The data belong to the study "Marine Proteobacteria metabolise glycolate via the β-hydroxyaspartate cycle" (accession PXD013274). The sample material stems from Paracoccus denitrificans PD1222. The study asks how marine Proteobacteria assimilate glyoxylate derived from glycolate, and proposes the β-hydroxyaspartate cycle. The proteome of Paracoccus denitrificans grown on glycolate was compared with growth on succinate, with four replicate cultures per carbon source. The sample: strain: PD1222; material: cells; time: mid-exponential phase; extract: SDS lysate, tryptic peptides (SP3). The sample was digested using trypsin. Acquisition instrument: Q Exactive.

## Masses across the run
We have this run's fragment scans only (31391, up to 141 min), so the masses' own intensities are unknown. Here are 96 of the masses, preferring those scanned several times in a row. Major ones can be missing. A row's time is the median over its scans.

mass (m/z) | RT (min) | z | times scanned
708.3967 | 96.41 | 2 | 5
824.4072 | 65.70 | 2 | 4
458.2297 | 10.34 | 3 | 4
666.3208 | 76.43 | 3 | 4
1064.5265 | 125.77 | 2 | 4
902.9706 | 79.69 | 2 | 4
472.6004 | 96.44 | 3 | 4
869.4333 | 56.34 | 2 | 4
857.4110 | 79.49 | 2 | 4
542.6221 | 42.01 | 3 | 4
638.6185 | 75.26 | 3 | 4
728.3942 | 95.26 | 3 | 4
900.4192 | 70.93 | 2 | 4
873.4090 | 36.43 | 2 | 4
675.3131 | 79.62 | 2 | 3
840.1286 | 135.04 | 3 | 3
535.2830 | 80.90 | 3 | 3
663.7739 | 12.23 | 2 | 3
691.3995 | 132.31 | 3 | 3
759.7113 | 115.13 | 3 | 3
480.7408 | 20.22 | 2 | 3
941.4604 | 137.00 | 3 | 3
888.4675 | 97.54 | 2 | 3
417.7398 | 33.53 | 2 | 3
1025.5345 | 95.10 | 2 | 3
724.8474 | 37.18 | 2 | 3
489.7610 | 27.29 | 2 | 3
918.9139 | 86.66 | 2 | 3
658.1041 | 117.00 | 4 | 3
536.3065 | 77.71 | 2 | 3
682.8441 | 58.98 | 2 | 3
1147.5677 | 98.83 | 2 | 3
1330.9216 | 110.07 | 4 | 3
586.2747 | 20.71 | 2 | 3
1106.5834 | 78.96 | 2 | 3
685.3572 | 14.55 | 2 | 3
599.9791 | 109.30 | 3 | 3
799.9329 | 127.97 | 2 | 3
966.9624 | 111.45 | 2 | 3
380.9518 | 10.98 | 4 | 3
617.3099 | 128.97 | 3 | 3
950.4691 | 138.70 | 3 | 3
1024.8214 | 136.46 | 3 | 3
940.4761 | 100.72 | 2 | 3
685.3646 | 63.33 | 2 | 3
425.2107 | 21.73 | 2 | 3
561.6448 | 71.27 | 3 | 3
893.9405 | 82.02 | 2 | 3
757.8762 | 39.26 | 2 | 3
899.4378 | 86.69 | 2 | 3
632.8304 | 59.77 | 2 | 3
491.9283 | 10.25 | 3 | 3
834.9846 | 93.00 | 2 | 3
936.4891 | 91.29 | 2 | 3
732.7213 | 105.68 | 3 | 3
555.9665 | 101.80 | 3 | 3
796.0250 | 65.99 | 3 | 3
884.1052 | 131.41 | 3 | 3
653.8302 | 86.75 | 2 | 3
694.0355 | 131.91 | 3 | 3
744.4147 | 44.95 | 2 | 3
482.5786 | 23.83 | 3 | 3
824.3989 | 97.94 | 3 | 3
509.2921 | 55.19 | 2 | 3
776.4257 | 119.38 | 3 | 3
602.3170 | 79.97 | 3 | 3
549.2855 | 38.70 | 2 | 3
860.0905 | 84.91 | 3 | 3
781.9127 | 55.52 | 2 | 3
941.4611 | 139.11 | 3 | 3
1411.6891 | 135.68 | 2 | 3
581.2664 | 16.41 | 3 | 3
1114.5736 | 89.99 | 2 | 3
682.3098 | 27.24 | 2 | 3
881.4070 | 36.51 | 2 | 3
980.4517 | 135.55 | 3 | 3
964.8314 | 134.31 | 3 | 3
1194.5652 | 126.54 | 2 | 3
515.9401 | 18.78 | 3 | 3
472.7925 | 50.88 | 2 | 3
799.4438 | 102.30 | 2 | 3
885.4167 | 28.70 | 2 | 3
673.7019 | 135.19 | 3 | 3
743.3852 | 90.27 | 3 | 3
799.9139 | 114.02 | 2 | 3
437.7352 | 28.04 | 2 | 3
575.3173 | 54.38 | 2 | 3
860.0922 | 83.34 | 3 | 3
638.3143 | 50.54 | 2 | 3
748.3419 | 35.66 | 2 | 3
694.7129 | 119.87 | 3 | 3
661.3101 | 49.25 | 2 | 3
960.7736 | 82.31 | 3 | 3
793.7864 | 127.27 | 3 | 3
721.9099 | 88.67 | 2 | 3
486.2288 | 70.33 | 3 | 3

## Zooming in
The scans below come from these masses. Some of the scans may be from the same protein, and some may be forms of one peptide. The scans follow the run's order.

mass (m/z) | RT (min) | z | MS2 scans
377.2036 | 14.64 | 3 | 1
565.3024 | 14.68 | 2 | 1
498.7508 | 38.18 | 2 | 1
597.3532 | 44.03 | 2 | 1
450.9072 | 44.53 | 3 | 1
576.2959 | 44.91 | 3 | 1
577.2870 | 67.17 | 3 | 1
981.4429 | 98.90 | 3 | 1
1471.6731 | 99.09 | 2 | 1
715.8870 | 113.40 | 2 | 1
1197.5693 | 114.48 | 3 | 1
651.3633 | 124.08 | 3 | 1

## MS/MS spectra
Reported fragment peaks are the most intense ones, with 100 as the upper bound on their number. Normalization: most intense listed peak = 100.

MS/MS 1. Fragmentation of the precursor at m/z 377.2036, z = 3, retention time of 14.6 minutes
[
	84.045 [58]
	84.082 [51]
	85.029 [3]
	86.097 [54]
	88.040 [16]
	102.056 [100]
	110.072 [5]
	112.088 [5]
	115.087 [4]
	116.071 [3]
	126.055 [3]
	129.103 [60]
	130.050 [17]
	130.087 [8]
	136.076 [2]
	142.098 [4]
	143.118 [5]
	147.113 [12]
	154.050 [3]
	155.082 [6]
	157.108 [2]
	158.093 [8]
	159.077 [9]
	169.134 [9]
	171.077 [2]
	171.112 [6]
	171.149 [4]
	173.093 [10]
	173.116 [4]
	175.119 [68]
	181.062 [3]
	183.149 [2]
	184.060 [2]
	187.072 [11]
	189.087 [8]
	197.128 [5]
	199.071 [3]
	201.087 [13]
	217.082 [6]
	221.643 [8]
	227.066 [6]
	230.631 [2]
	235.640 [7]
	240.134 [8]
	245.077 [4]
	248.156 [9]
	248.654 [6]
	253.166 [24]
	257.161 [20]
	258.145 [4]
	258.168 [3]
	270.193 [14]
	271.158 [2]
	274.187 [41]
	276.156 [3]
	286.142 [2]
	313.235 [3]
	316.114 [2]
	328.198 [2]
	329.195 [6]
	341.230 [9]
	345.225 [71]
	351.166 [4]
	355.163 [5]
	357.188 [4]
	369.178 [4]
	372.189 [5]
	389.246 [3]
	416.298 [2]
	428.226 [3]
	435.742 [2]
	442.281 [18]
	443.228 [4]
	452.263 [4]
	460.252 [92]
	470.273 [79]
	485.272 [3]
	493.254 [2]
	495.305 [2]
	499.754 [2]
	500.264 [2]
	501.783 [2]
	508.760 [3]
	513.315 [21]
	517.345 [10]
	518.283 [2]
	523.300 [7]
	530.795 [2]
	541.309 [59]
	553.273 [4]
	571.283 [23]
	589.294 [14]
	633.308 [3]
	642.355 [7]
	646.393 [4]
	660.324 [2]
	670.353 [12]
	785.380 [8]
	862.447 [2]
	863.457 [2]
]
Peptide call: IRAEAEDAVR, probability 99%
Protein: Glutamate synthase [NADPH] large chain (Pden_0488, A1AZA6)
Matched peaks: 84.045: imm. E-H2O | 86.097: imm. L/I | 88.040: imm. D | 102.056: imm. E | 112.088: imm. R-NH3 | 143.118: AV-CO internal | 157.108: y1-H2O | 158.093: y1-NH3 | 159.077: DA-CO internal | 171.112: AV internal | 173.093: AE-CO internal | 173.116: y3 2+ | 175.119: y1 | 187.072: DA internal | 201.087: AE internal | 217.082: ED-CO internal | 227.066: ED-H2O internal | 230.631: y4 2+ | 235.640: b4 2+ | 245.077: ED internal | 253.166: b2-NH3 | 257.161: y2-NH3 | 270.193: b2 | 271.158: b5 2+ | 274.187: y2 | 286.142: DAV internal | 313.235: a3 | 316.114: AED internal | 328.198: y3-NH3 | 341.230: b3 | 345.225: y3 | 357.188: RAE internal | 428.226: RAEA internal | 443.228: y4-NH3 | 452.263: b4-H2O | 460.252: y4 | 470.273: b4 | 499.754: y9-H2O 2+ | 508.760: y9 2+ | 513.315: a5 | 523.300: b5-H2O | 541.309: b5 | 571.283: y5-H2O | 589.294: y5 | 642.355: a6 | 670.353: b6 | 785.380: b7
Likely co-fragmented peptide: KGADIETLRK (3+, m/z 377.56): 147.113: y1 | 372.189: b4 | 416.298: y3 | 485.272: b5 | 517.345: y4 | 646.393: y5

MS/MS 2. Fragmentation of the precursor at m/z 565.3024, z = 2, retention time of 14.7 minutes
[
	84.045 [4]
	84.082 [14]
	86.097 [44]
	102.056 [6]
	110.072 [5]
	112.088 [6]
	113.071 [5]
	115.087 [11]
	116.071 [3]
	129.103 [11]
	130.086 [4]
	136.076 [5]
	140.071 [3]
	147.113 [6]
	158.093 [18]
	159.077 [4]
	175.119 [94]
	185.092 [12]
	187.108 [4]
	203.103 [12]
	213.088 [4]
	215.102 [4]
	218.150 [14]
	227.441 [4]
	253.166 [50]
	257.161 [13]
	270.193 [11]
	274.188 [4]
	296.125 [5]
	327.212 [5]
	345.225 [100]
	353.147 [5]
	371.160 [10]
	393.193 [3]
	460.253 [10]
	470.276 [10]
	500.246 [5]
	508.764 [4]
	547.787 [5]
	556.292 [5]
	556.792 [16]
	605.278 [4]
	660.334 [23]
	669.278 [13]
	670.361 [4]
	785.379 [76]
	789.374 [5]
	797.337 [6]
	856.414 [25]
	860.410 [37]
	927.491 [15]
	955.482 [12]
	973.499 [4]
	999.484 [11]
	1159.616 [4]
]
The same neutral mass as scan 1, in a different charge state and at about the same time. The peaks in common include that scan's b2, b4, b7, y1, y2, y3, y4 and y9 2+.
Peptide call: IRAEAEDAVR, probability 99%
Protein: Glutamate synthase [NADPH] large chain (Pden_0488, A1AZA6)
Matched peaks: 84.045: imm. E-H2O | 86.097: imm. L/I | 102.056: imm. E | 112.088: imm. R-NH3 | 158.093: y1-NH3 | 175.119: y1 | 253.166: b2-NH3 | 257.161: y2-NH3 | 270.193: b2 | 274.188: y2 | 327.212: y3-H2O | 345.225: y3 | 393.193: b7 2+ | 460.253: y4 | 470.276: b4 | 500.246: y9-NH3 2+ | 508.764: y9 2+ | 556.292: parent-H2O 2+ | 556.792: parent-NH3 2+ | 660.334: y6 | 785.379: b7 | 789.374: y7 | 856.414: b8 | 860.410: y8 | 927.491: a9 | 955.482: b9 | 999.484: y9-NH3

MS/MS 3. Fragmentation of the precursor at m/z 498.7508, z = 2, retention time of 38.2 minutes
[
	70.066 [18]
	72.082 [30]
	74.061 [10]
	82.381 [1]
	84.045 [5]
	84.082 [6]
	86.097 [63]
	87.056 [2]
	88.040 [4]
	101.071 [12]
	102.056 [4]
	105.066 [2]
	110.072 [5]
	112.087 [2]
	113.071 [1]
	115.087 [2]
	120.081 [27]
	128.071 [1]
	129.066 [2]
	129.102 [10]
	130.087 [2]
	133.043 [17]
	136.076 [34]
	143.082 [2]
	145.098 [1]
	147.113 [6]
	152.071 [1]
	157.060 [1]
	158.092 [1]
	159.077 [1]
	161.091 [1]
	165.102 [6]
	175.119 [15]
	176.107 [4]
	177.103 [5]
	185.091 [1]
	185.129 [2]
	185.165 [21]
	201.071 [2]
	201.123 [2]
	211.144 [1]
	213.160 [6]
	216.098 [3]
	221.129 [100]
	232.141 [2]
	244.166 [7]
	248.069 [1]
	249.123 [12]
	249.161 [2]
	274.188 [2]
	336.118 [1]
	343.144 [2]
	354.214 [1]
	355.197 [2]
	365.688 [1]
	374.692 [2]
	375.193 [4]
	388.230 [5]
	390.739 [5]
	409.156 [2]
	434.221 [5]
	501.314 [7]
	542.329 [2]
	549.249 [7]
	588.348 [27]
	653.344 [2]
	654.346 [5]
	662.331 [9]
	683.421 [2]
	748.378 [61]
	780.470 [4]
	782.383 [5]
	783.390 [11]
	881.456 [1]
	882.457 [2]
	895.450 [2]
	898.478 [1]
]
Peptide call: TFC[+57.0215]SLNVR, probability 99%
Protein: Glutamate synthase [NADPH] large chain (Pden_0488, A1AZA6)
Matched peaks: 72.082: imm. V | 74.061: a1 | 86.097: imm. L/I | 87.056: imm. N | 112.087: imm. R-NH3 | 120.081: imm. F | 133.043: imm. C(cam) | 158.092: y1-NH3 | 175.119: y1 | 201.123: SL internal | 221.129: a2 | 248.069: C[+57.0215]S internal | 249.123: b2 | 274.188: y2 | 365.688: y6-H2O 2+ | 374.692: y6 2+ | 388.230: y3 | 409.156: b3 | 501.314: y4 | 588.348: y5 | 748.378: y6 | 895.450: y7

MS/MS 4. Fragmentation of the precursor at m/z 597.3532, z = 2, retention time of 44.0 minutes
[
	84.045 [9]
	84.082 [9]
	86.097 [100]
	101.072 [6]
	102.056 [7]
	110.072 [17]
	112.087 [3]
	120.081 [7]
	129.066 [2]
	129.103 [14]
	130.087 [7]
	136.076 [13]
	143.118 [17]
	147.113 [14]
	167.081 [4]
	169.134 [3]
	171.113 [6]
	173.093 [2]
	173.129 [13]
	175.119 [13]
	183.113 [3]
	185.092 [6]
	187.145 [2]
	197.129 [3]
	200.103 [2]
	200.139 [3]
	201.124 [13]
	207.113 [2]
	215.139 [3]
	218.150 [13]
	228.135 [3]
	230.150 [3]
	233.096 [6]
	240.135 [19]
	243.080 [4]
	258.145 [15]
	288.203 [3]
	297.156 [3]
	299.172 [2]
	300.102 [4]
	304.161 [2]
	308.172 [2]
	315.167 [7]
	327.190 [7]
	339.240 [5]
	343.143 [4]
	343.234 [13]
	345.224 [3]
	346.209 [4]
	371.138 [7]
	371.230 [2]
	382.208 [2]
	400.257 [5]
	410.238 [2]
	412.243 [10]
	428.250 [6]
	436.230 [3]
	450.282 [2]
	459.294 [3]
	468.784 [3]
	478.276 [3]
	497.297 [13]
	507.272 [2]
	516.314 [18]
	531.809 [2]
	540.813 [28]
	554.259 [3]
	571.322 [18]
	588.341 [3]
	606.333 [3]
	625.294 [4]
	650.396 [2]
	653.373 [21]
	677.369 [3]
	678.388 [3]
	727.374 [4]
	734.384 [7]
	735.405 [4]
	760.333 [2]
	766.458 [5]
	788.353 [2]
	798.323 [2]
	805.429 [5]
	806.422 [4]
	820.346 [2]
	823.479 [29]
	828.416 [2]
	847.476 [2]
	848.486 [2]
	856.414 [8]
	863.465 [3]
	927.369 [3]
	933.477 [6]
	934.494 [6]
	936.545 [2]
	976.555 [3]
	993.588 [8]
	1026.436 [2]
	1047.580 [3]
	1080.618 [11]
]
Peptide call: ISGIGLHGLQAK, probability 99%
Protein: Glutamate synthase [NADPH] large chain (Pden_0488, A1AZA6)
Matched peaks: 84.045: imm. Q-NH3 | 84.082: imm. K-NH3 | 86.097: imm. L/I | 101.072: imm. Q | 110.072: imm. H | 129.103: y1-H2O | 130.087: y1-NH3 | 143.118: GI-CO internal | 147.113: y1 | 171.113: GI internal | 173.129: a2 | 183.113: b2-H2O | 200.103: QA internal | 200.139: y2-H2O | 201.124: b2 | 218.150: y2 | 228.135: GIG internal | 230.150: a3 | 240.135: b3-H2O | 258.145: b3 | 299.172: GLQ internal | 308.172: GLH internal | 315.167: SGIG internal | 327.190: y6 2+ | 343.234: a4 | 346.209: y3 | 371.230: b4 | 400.257: a5 | 410.238: b5-H2O | 412.243: y8 2+ | 428.250: b5 | 436.230: HGLQ internal | 459.294: y4 | 468.784: y9 2+ | 497.297: y10 2+ | 516.314: y5 | 531.809: y11-H2O 2+ | 540.813: y11 2+ | 650.396: a7 | 653.373: y6 | 678.388: b7 | 766.458: y7 | 823.479: y8 | 976.555: b10 | 993.588: y10 | 1080.618: y11

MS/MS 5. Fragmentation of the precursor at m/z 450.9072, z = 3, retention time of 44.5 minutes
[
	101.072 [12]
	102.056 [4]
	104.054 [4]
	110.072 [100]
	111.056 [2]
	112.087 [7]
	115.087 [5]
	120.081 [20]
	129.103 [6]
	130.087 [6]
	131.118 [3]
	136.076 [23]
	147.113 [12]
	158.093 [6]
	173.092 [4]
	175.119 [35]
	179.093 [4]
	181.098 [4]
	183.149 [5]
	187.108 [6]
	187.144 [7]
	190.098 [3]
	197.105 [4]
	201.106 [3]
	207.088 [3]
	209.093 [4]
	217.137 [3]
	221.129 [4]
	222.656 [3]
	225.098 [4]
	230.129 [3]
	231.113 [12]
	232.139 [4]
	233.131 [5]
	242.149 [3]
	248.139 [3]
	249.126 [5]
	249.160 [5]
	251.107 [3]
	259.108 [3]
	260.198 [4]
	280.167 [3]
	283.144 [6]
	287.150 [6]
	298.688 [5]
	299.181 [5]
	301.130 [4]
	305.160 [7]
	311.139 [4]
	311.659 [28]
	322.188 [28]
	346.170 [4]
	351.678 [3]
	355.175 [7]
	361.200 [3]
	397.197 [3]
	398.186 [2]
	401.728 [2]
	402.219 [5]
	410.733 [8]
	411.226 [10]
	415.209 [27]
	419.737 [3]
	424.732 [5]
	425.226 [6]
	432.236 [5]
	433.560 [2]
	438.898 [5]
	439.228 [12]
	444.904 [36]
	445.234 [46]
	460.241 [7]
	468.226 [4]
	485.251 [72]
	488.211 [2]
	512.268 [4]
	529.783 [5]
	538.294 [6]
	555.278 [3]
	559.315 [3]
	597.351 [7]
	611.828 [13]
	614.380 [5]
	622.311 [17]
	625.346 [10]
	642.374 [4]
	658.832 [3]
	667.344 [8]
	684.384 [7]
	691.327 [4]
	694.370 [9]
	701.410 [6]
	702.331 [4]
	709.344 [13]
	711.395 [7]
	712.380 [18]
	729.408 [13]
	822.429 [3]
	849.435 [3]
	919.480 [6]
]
Peptide call: QFRPLSHYFR, probability 99%
Protein: Glutamate synthase [NADPH] large chain (Pden_0488, A1AZA6)
Matched peaks: 101.072: a1 | 110.072: imm. H | 112.087: imm. R-NH3 | 120.081: imm. F | 136.076: imm. Y | 158.093: y1-NH3 | 175.119: y1 | 197.105: SH-CO internal | 207.088: SH-H2O internal | 225.098: SH internal | 248.139: a2 | 259.108: b2-NH3 | 283.144: YF-CO internal | 301.130: HY internal | 305.160: y2-NH3 | 311.139: YF internal | 311.659: y4 2+ | 322.188: y2 | 346.170: y5-H2O 2+ | 355.175: y5 2+ | 415.209: b3-NH3 | 424.732: b7-H2O 2+ | 425.226: b7-NH3 2+ | 432.236: b3 | 444.904: parent-H2O 3+ | 445.234: parent-NH3 3+ | 460.241: y7 2+ | 468.226: y3-NH3 | 485.251: y3 | 512.268: b4-NH3 | 529.783: y8-NH3 2+ | 538.294: y8 2+ | 611.828: y9 2+ | 614.380: a5 | 622.311: y4 | 625.346: b5-NH3 | 642.374: b5 | 691.327: y5-H2O | 701.410: a6 | 709.344: y5 | 711.395: b6-H2O | 712.380: b6-NH3 | 729.408: b6 | 822.429: y6 | 849.435: b7-NH3 | 919.480: y7

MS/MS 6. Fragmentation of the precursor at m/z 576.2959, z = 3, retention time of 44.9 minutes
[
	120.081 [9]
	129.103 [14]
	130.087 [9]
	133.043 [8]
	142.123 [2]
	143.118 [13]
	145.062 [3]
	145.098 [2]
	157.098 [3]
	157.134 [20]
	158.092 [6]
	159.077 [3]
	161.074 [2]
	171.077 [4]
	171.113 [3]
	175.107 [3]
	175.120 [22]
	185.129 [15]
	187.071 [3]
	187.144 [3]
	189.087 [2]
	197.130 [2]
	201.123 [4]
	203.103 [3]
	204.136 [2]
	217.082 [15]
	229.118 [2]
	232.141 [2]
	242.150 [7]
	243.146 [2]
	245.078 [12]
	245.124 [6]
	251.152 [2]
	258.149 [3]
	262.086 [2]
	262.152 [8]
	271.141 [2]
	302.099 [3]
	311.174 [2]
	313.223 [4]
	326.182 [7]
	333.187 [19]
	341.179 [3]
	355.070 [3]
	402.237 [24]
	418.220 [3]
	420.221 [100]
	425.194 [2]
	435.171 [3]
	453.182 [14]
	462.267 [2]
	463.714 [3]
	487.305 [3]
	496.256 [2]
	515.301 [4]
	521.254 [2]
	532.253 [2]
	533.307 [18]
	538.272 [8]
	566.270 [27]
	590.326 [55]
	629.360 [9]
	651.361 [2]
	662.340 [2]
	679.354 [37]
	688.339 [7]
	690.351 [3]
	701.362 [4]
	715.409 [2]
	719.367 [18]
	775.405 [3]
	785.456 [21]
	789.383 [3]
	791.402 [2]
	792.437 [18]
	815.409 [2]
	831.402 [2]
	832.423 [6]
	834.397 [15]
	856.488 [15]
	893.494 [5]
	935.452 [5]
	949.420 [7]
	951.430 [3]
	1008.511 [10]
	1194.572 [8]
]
Peptide call: SGNGHIILTDEGISASR, probability 99%
Protein: Glutamate synthase [NADPH] large chain (Pden_0488, A1AZA6)
Matched peaks: 143.118: GI-CO internal | 145.062: b2 | 158.092: y1-NH3 | 159.077: SA internal | 171.113: GI internal | 175.120: y1 | 187.071: EG internal | 189.087: TD-CO internal | 201.123: IS internal | 217.082: TD internal | 245.078: DE internal | 245.124: y2-NH3 | 251.152: HI internal | 258.149: y5-H2O 2+ | 262.152: y2 | 302.099: DEG internal | 333.187: y3 | 420.221: y4 | 435.171: b5-H2O | 453.182: b5 | 515.301: y5-H2O | 533.307: y5 | 538.272: a6 | 566.270: b6 | 590.326: y6 | 651.361: a7 | 679.354: b7 | 701.362: y7-H2O | 719.367: y7 | 775.405: b8-NH3 | 792.437: b8 | 834.397: y8 | 893.494: b9 | 935.452: y9 | 1008.511: b10 | 1194.572: b12

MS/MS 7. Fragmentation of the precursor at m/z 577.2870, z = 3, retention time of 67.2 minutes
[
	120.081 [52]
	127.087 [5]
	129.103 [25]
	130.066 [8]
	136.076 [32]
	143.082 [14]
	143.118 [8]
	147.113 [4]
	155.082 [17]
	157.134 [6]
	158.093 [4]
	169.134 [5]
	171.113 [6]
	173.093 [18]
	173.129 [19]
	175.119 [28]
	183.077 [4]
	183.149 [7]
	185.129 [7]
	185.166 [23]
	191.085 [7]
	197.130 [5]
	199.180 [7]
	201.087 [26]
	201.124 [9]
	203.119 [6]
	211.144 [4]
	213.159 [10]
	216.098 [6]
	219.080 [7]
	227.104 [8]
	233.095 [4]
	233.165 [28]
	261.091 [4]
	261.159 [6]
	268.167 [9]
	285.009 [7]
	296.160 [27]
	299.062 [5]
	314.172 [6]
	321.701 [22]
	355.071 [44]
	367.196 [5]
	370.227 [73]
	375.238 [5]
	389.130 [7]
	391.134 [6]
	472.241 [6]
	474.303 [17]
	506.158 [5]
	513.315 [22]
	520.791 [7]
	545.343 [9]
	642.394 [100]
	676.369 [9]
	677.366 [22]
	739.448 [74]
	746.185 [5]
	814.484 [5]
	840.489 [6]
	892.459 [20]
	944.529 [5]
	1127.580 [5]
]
Peptide call: EALASMGDDTPPAVLSR, probability 99%
Protein: Glutamate synthase [NADPH] large chain (Pden_0488, A1AZA6)
Matched peaks: 143.118: AV-CO internal | 157.134: AL-CO internal | 158.093: y1-NH3 | 171.113: AV internal | 173.093: a2 | 173.129: LS-CO internal | 175.119: y1 | 183.077: b2-H2O | 185.129: AL internal | 185.166: VL-CO internal | 191.085: SM-CO internal | 201.087: b2 | 201.124: LS internal | 213.159: VL internal | 219.080: SM internal | 268.167: PAV internal | 296.160: b3-H2O | 314.172: b3 | 321.701: y6 2+ | 367.196: b4-H2O | 370.227: y7 2+ | 375.238: y3 | 389.130: GDDT internal | 472.241: b5 | 474.303: y4 | 545.343: y5 | 642.394: y6 | 739.448: y7 | 840.489: y8 | 1127.580: y11

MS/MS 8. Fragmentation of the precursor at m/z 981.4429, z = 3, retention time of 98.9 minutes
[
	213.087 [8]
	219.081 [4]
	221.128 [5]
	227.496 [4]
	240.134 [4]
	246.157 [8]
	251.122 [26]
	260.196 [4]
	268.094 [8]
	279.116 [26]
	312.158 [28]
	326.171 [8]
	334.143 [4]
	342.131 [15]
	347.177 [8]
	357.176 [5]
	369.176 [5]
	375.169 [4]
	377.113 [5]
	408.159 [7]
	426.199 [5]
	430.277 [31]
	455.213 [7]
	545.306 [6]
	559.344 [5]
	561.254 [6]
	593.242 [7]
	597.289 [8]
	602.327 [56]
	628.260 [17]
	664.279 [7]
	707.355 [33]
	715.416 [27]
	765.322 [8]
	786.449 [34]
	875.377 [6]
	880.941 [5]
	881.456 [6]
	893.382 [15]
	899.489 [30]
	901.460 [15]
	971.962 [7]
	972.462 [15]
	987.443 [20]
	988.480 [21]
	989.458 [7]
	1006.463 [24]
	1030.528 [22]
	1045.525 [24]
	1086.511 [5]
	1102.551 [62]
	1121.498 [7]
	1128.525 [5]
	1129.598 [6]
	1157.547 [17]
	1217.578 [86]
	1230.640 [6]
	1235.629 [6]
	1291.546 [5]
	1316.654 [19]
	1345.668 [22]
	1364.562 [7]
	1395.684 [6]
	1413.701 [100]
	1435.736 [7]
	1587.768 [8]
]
Peptide call: MFEGQATQIDC[+57.0215]TFPVDGGSDALGDALAR, probability 90%
Protein: Glutamate synthase [NADPH] large chain (Pden_0488, A1AZA6)
Matched peaks: 246.157: y2 | 251.122: a2 | 279.116: b2 | 312.158: PVD internal | 334.143: FEG internal | 357.176: QID internal | 369.176: PVDG internal | 377.113: DC[+57.0215]T internal | 408.159: b3 | 426.199: PVDGG internal | 430.277: y4 | 545.306: y5 | 593.242: b5 | 602.327: y6 | 664.279: b6 | 707.355: y15 2+ | 715.416: y7 | 765.322: b7 | 786.449: y8 | 875.377: b8-H2O | 893.382: b8 | 1006.463: b9 | 1045.525: y11 | 1102.551: y12 | 1121.498: b10 | 1217.578: y13 | 1316.654: y14 | 1364.562: b12-H2O | 1395.684: y15-H2O | 1413.701: y15

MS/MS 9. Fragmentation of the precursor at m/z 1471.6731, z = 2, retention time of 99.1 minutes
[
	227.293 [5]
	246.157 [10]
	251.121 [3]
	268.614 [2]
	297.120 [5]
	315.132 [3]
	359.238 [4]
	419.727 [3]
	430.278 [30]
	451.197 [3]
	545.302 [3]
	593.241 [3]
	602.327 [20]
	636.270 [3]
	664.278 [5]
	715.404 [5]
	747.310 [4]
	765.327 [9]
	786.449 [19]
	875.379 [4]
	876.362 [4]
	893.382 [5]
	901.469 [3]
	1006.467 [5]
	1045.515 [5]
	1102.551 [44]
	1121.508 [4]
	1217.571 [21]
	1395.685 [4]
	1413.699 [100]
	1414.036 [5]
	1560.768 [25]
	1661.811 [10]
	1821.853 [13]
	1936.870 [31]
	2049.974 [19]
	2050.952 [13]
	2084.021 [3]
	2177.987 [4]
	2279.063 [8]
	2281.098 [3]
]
Same neutral mass as scan 8, at another charge and at about the same time. Shared peaks include scan 8's y5, y6, y7, y8, y11, y12, y13 and y15.
Peptide call: MFEGQATQIDC[+57.0215]TFPVDGGSDALGDALAR, probability 99%
Protein: Glutamate synthase [NADPH] large chain (Pden_0488, A1AZA6)
Matched peaks: 246.157: y2 | 251.121: a2 | 297.120: EGQ-H2O internal | 315.132: EGQ internal | 359.238: y3 | 430.278: y4 | 545.302: y5 | 593.241: b5 | 602.327: y6 | 664.278: b6 | 715.404: y7 | 747.310: b7-H2O | 765.327: b7 | 786.449: y8 | 875.379: b8-H2O | 876.362: b8-NH3 | 893.382: b8 | 901.469: y9 | 1006.467: b9 | 1045.515: y11 | 1102.551: y12 | 1121.508: b10 | 1217.571: y13 | 1395.685: y15-H2O | 1413.699: y15 | 1560.768: y16 | 1661.811: y17 | 1821.853: y18 | 1936.870: y19 | 2049.974: y20 | 2177.987: y21 | 2279.063: y22

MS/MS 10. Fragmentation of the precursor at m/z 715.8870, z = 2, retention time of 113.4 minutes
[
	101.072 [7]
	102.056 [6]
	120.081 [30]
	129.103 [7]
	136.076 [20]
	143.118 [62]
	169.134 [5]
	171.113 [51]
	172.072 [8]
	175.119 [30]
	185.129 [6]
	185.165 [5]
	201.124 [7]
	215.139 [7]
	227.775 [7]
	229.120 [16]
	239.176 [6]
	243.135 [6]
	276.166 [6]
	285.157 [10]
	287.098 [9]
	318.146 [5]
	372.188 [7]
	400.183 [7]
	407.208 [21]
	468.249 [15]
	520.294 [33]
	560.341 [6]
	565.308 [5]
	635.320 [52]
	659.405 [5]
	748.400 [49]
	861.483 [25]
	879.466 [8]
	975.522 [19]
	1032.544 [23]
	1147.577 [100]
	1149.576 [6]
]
Peptide call: GLLDGNLIDIMTR, probability 99%
Protein: Glutamate synthase [NADPH] large chain (Pden_0488, A1AZA6)
Matched peaks: 143.118: a2 | 171.113: b2 | 172.072: GN internal | 175.119: y1 | 201.124: LD-CO internal | 229.120: LD internal | 276.166: y2 | 285.157: GNL internal | 287.098: DGN internal | 400.183: LDGN internal | 407.208: y3 | 520.294: y4 | 635.320: y5 | 748.400: y6 | 861.483: y7 | 975.522: y8 | 1032.544: y9 | 1147.577: y10

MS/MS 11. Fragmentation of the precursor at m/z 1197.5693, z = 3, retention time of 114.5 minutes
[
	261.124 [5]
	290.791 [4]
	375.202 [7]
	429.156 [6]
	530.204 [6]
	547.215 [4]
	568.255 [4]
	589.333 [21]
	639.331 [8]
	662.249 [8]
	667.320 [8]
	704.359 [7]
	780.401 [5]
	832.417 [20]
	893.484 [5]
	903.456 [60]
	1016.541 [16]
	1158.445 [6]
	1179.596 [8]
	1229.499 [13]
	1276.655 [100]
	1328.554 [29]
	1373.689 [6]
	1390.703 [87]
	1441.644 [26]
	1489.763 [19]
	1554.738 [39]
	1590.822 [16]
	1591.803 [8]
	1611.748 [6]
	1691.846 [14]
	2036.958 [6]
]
Peptide call: ASEC[+57.0215]VDPHDFAVLIGC[+57.0215]GATTVNPYLAQDTLAER, probability 99%
Protein: Glutamate synthase [NADPH] large chain (Pden_0488, A1AZA6)
Matched peaks: 261.124: PY internal | 375.202: y3 | 547.215: b5 | 568.255: PHDFA internal | 589.333: y5 | 662.249: b6 | 667.320: PHDFAV internal | 704.359: y6 | 832.417: y7 | 903.456: y8 | 1016.541: y9 | 1158.445: b10 | 1179.596: y10 | 1229.499: b11 | 1276.655: y11 | 1328.554: b12 | 1373.689: y12-NH3 | 1390.703: y12 | 1441.644: b13 | 1489.763: y13 | 1554.738: b14 | 1590.822: y14 | 1611.748: b15 | 1691.846: y15 | 2036.958: y19

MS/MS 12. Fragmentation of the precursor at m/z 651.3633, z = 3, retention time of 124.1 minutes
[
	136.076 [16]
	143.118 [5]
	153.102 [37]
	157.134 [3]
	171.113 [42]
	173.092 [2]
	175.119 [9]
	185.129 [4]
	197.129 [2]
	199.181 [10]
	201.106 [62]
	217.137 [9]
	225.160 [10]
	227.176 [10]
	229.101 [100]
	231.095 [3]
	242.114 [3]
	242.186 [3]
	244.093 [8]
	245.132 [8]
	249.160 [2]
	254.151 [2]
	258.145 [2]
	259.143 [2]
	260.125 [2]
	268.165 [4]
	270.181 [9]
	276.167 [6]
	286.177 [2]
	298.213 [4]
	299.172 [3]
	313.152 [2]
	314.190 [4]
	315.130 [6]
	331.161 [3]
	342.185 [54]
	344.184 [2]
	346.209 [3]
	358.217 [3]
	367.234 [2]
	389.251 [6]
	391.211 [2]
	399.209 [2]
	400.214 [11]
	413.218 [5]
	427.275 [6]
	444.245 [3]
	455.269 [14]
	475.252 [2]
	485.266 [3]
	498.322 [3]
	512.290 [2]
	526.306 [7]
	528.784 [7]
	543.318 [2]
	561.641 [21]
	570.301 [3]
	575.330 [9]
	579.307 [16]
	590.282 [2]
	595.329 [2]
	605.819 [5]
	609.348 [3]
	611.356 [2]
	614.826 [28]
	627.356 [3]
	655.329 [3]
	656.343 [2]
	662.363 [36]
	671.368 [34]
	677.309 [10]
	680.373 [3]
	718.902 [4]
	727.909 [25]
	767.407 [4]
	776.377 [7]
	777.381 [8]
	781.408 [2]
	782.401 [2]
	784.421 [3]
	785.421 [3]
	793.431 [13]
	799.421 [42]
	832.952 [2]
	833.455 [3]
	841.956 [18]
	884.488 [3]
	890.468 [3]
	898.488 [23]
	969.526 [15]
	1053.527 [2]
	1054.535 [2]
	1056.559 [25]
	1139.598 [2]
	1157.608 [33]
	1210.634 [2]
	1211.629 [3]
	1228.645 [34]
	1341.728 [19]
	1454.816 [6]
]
Peptide call: IGVPMILATSAVHSWLTR, probability 99%
Protein: Glutamate synthase [NADPH] large chain (Pden_0488, A1AZA6)
Matched peaks: 143.118: a2 | 153.102: b2-H2O | 157.134: LA-CO internal | 171.113: b2 | 173.092: AT internal | 175.119: y1 | 185.129: LA internal | 197.129: VP internal | 199.181: IL-CO internal | 201.106: PM-CO internal | 217.137: MI-CO internal | 227.176: IL internal | 229.101: PM internal | 242.114: ATS-H2O internal | 242.186: a3 | 245.132: MI internal | 254.151: GVP internal | 258.145: SAV internal | 259.143: y2-NH3 | 260.125: ATS internal | 268.165: LAT-H2O internal | 270.181: b3 | 276.167: y2 | 286.177: LAT internal | 298.213: ILA internal | 331.161: ATSA internal | 342.185: PMI internal | 358.217: MIL internal | 367.234: b4 | 389.251: y3 | 391.211: y6-H2O 2+ | 400.214: y6 2+ | 455.269: PMIL internal | 485.266: y8 2+ | 526.306: PMILA internal | 528.784: y9 2+ | 561.641: y15 3+ | 570.301: y10-H2O 2+ | 575.330: y4 | 579.307: y10 2+ | 605.819: y11-H2O 2+ | 611.356: b6 | 614.826: y11 2+ | 627.356: PMILAT internal | 662.363: y5 | 671.368: y12 2+ | 680.373: b14-H2O 2+ | 718.902: y13-H2O 2+ | 727.909: y13 2+ | 781.408: y6-H2O | 782.401: y6-NH3 | 784.421: y14-H2O 2+ | 793.431: y14 2+ | 799.421: y6 | 832.952: y15-H2O 2+ | 833.455: y15-H2O 2+ isotope | 841.956: y15 2+ | 898.488: y7 | 969.526: y8 | 1056.559: y9 | 1139.598: y10-H2O | 1157.608: y10 | 1210.634: y11-H2O | 1211.629: y11-H2O isotope | 1228.645: y11 | 1341.728: y12 | 1454.816: y13
Likely co-fragmented peptide: DQAVQLLEYLVSDEAQK (3+, m/z 650.33): 244.093: b2 | 315.130: b3 | 346.209: y3 | 475.252: y4 | 590.282: y5 | 677.309: y6 | 776.377: y7

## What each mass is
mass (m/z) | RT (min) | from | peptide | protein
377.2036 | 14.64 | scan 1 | IRAEAEDAVR | Glutamate synthase [NADPH] large chain (A1AZA6)
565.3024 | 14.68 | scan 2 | IRAEAEDAVR | Glutamate synthase [NADPH] large chain (A1AZA6)
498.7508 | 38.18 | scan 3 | TFC[+57.0215]SLNVR | Glutamate synthase [NADPH] large chain (A1AZA6)
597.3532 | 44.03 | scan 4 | ISGIGLHGLQAK | Glutamate synthase [NADPH] large chain (A1AZA6)
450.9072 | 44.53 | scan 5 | QFRPLSHYFR | Glutamate synthase [NADPH] large chain (A1AZA6)
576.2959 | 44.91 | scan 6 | SGNGHIILTDEGISASR | Glutamate synthase [NADPH] large chain (A1AZA6)
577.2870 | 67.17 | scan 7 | EALASMGDDTPPAVLSR | Glutamate synthase [NADPH] large chain (A1AZA6)
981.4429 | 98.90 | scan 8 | MFEGQATQIDC[+57.0215]TFPVDGGSDALGDALAR | Glutamate synthase [NADPH] large chain (A1AZA6)
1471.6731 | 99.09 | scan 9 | MFEGQATQIDC[+57.0215]TFPVDGGSDALGDALAR | Glutamate synthase [NADPH] large chain (A1AZA6)
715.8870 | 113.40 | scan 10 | GLLDGNLIDIMTR | Glutamate synthase [NADPH] large chain (A1AZA6)
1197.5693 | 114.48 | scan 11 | ASEC[+57.0215]VDPHDFAVLIGC[+57.0215]GATTVNPYLAQDTLAER | Glutamate synthase [NADPH] large chain (A1AZA6)
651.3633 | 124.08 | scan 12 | IGVPMILATSAVHSWLTR | Glutamate synthase [NADPH] large chain (A1AZA6)

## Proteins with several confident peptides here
- Scans 1, 2, 3, 4, 5, 6, 7, 8, 9, 10, 11 and 12: 10 peptides of Glutamate synthase [NADPH] large chain (Pden_0488, A1AZA6). These scans cover residues 507-533, 594-666, 671-711, 715-727 and 778-789 of its 1516 residues.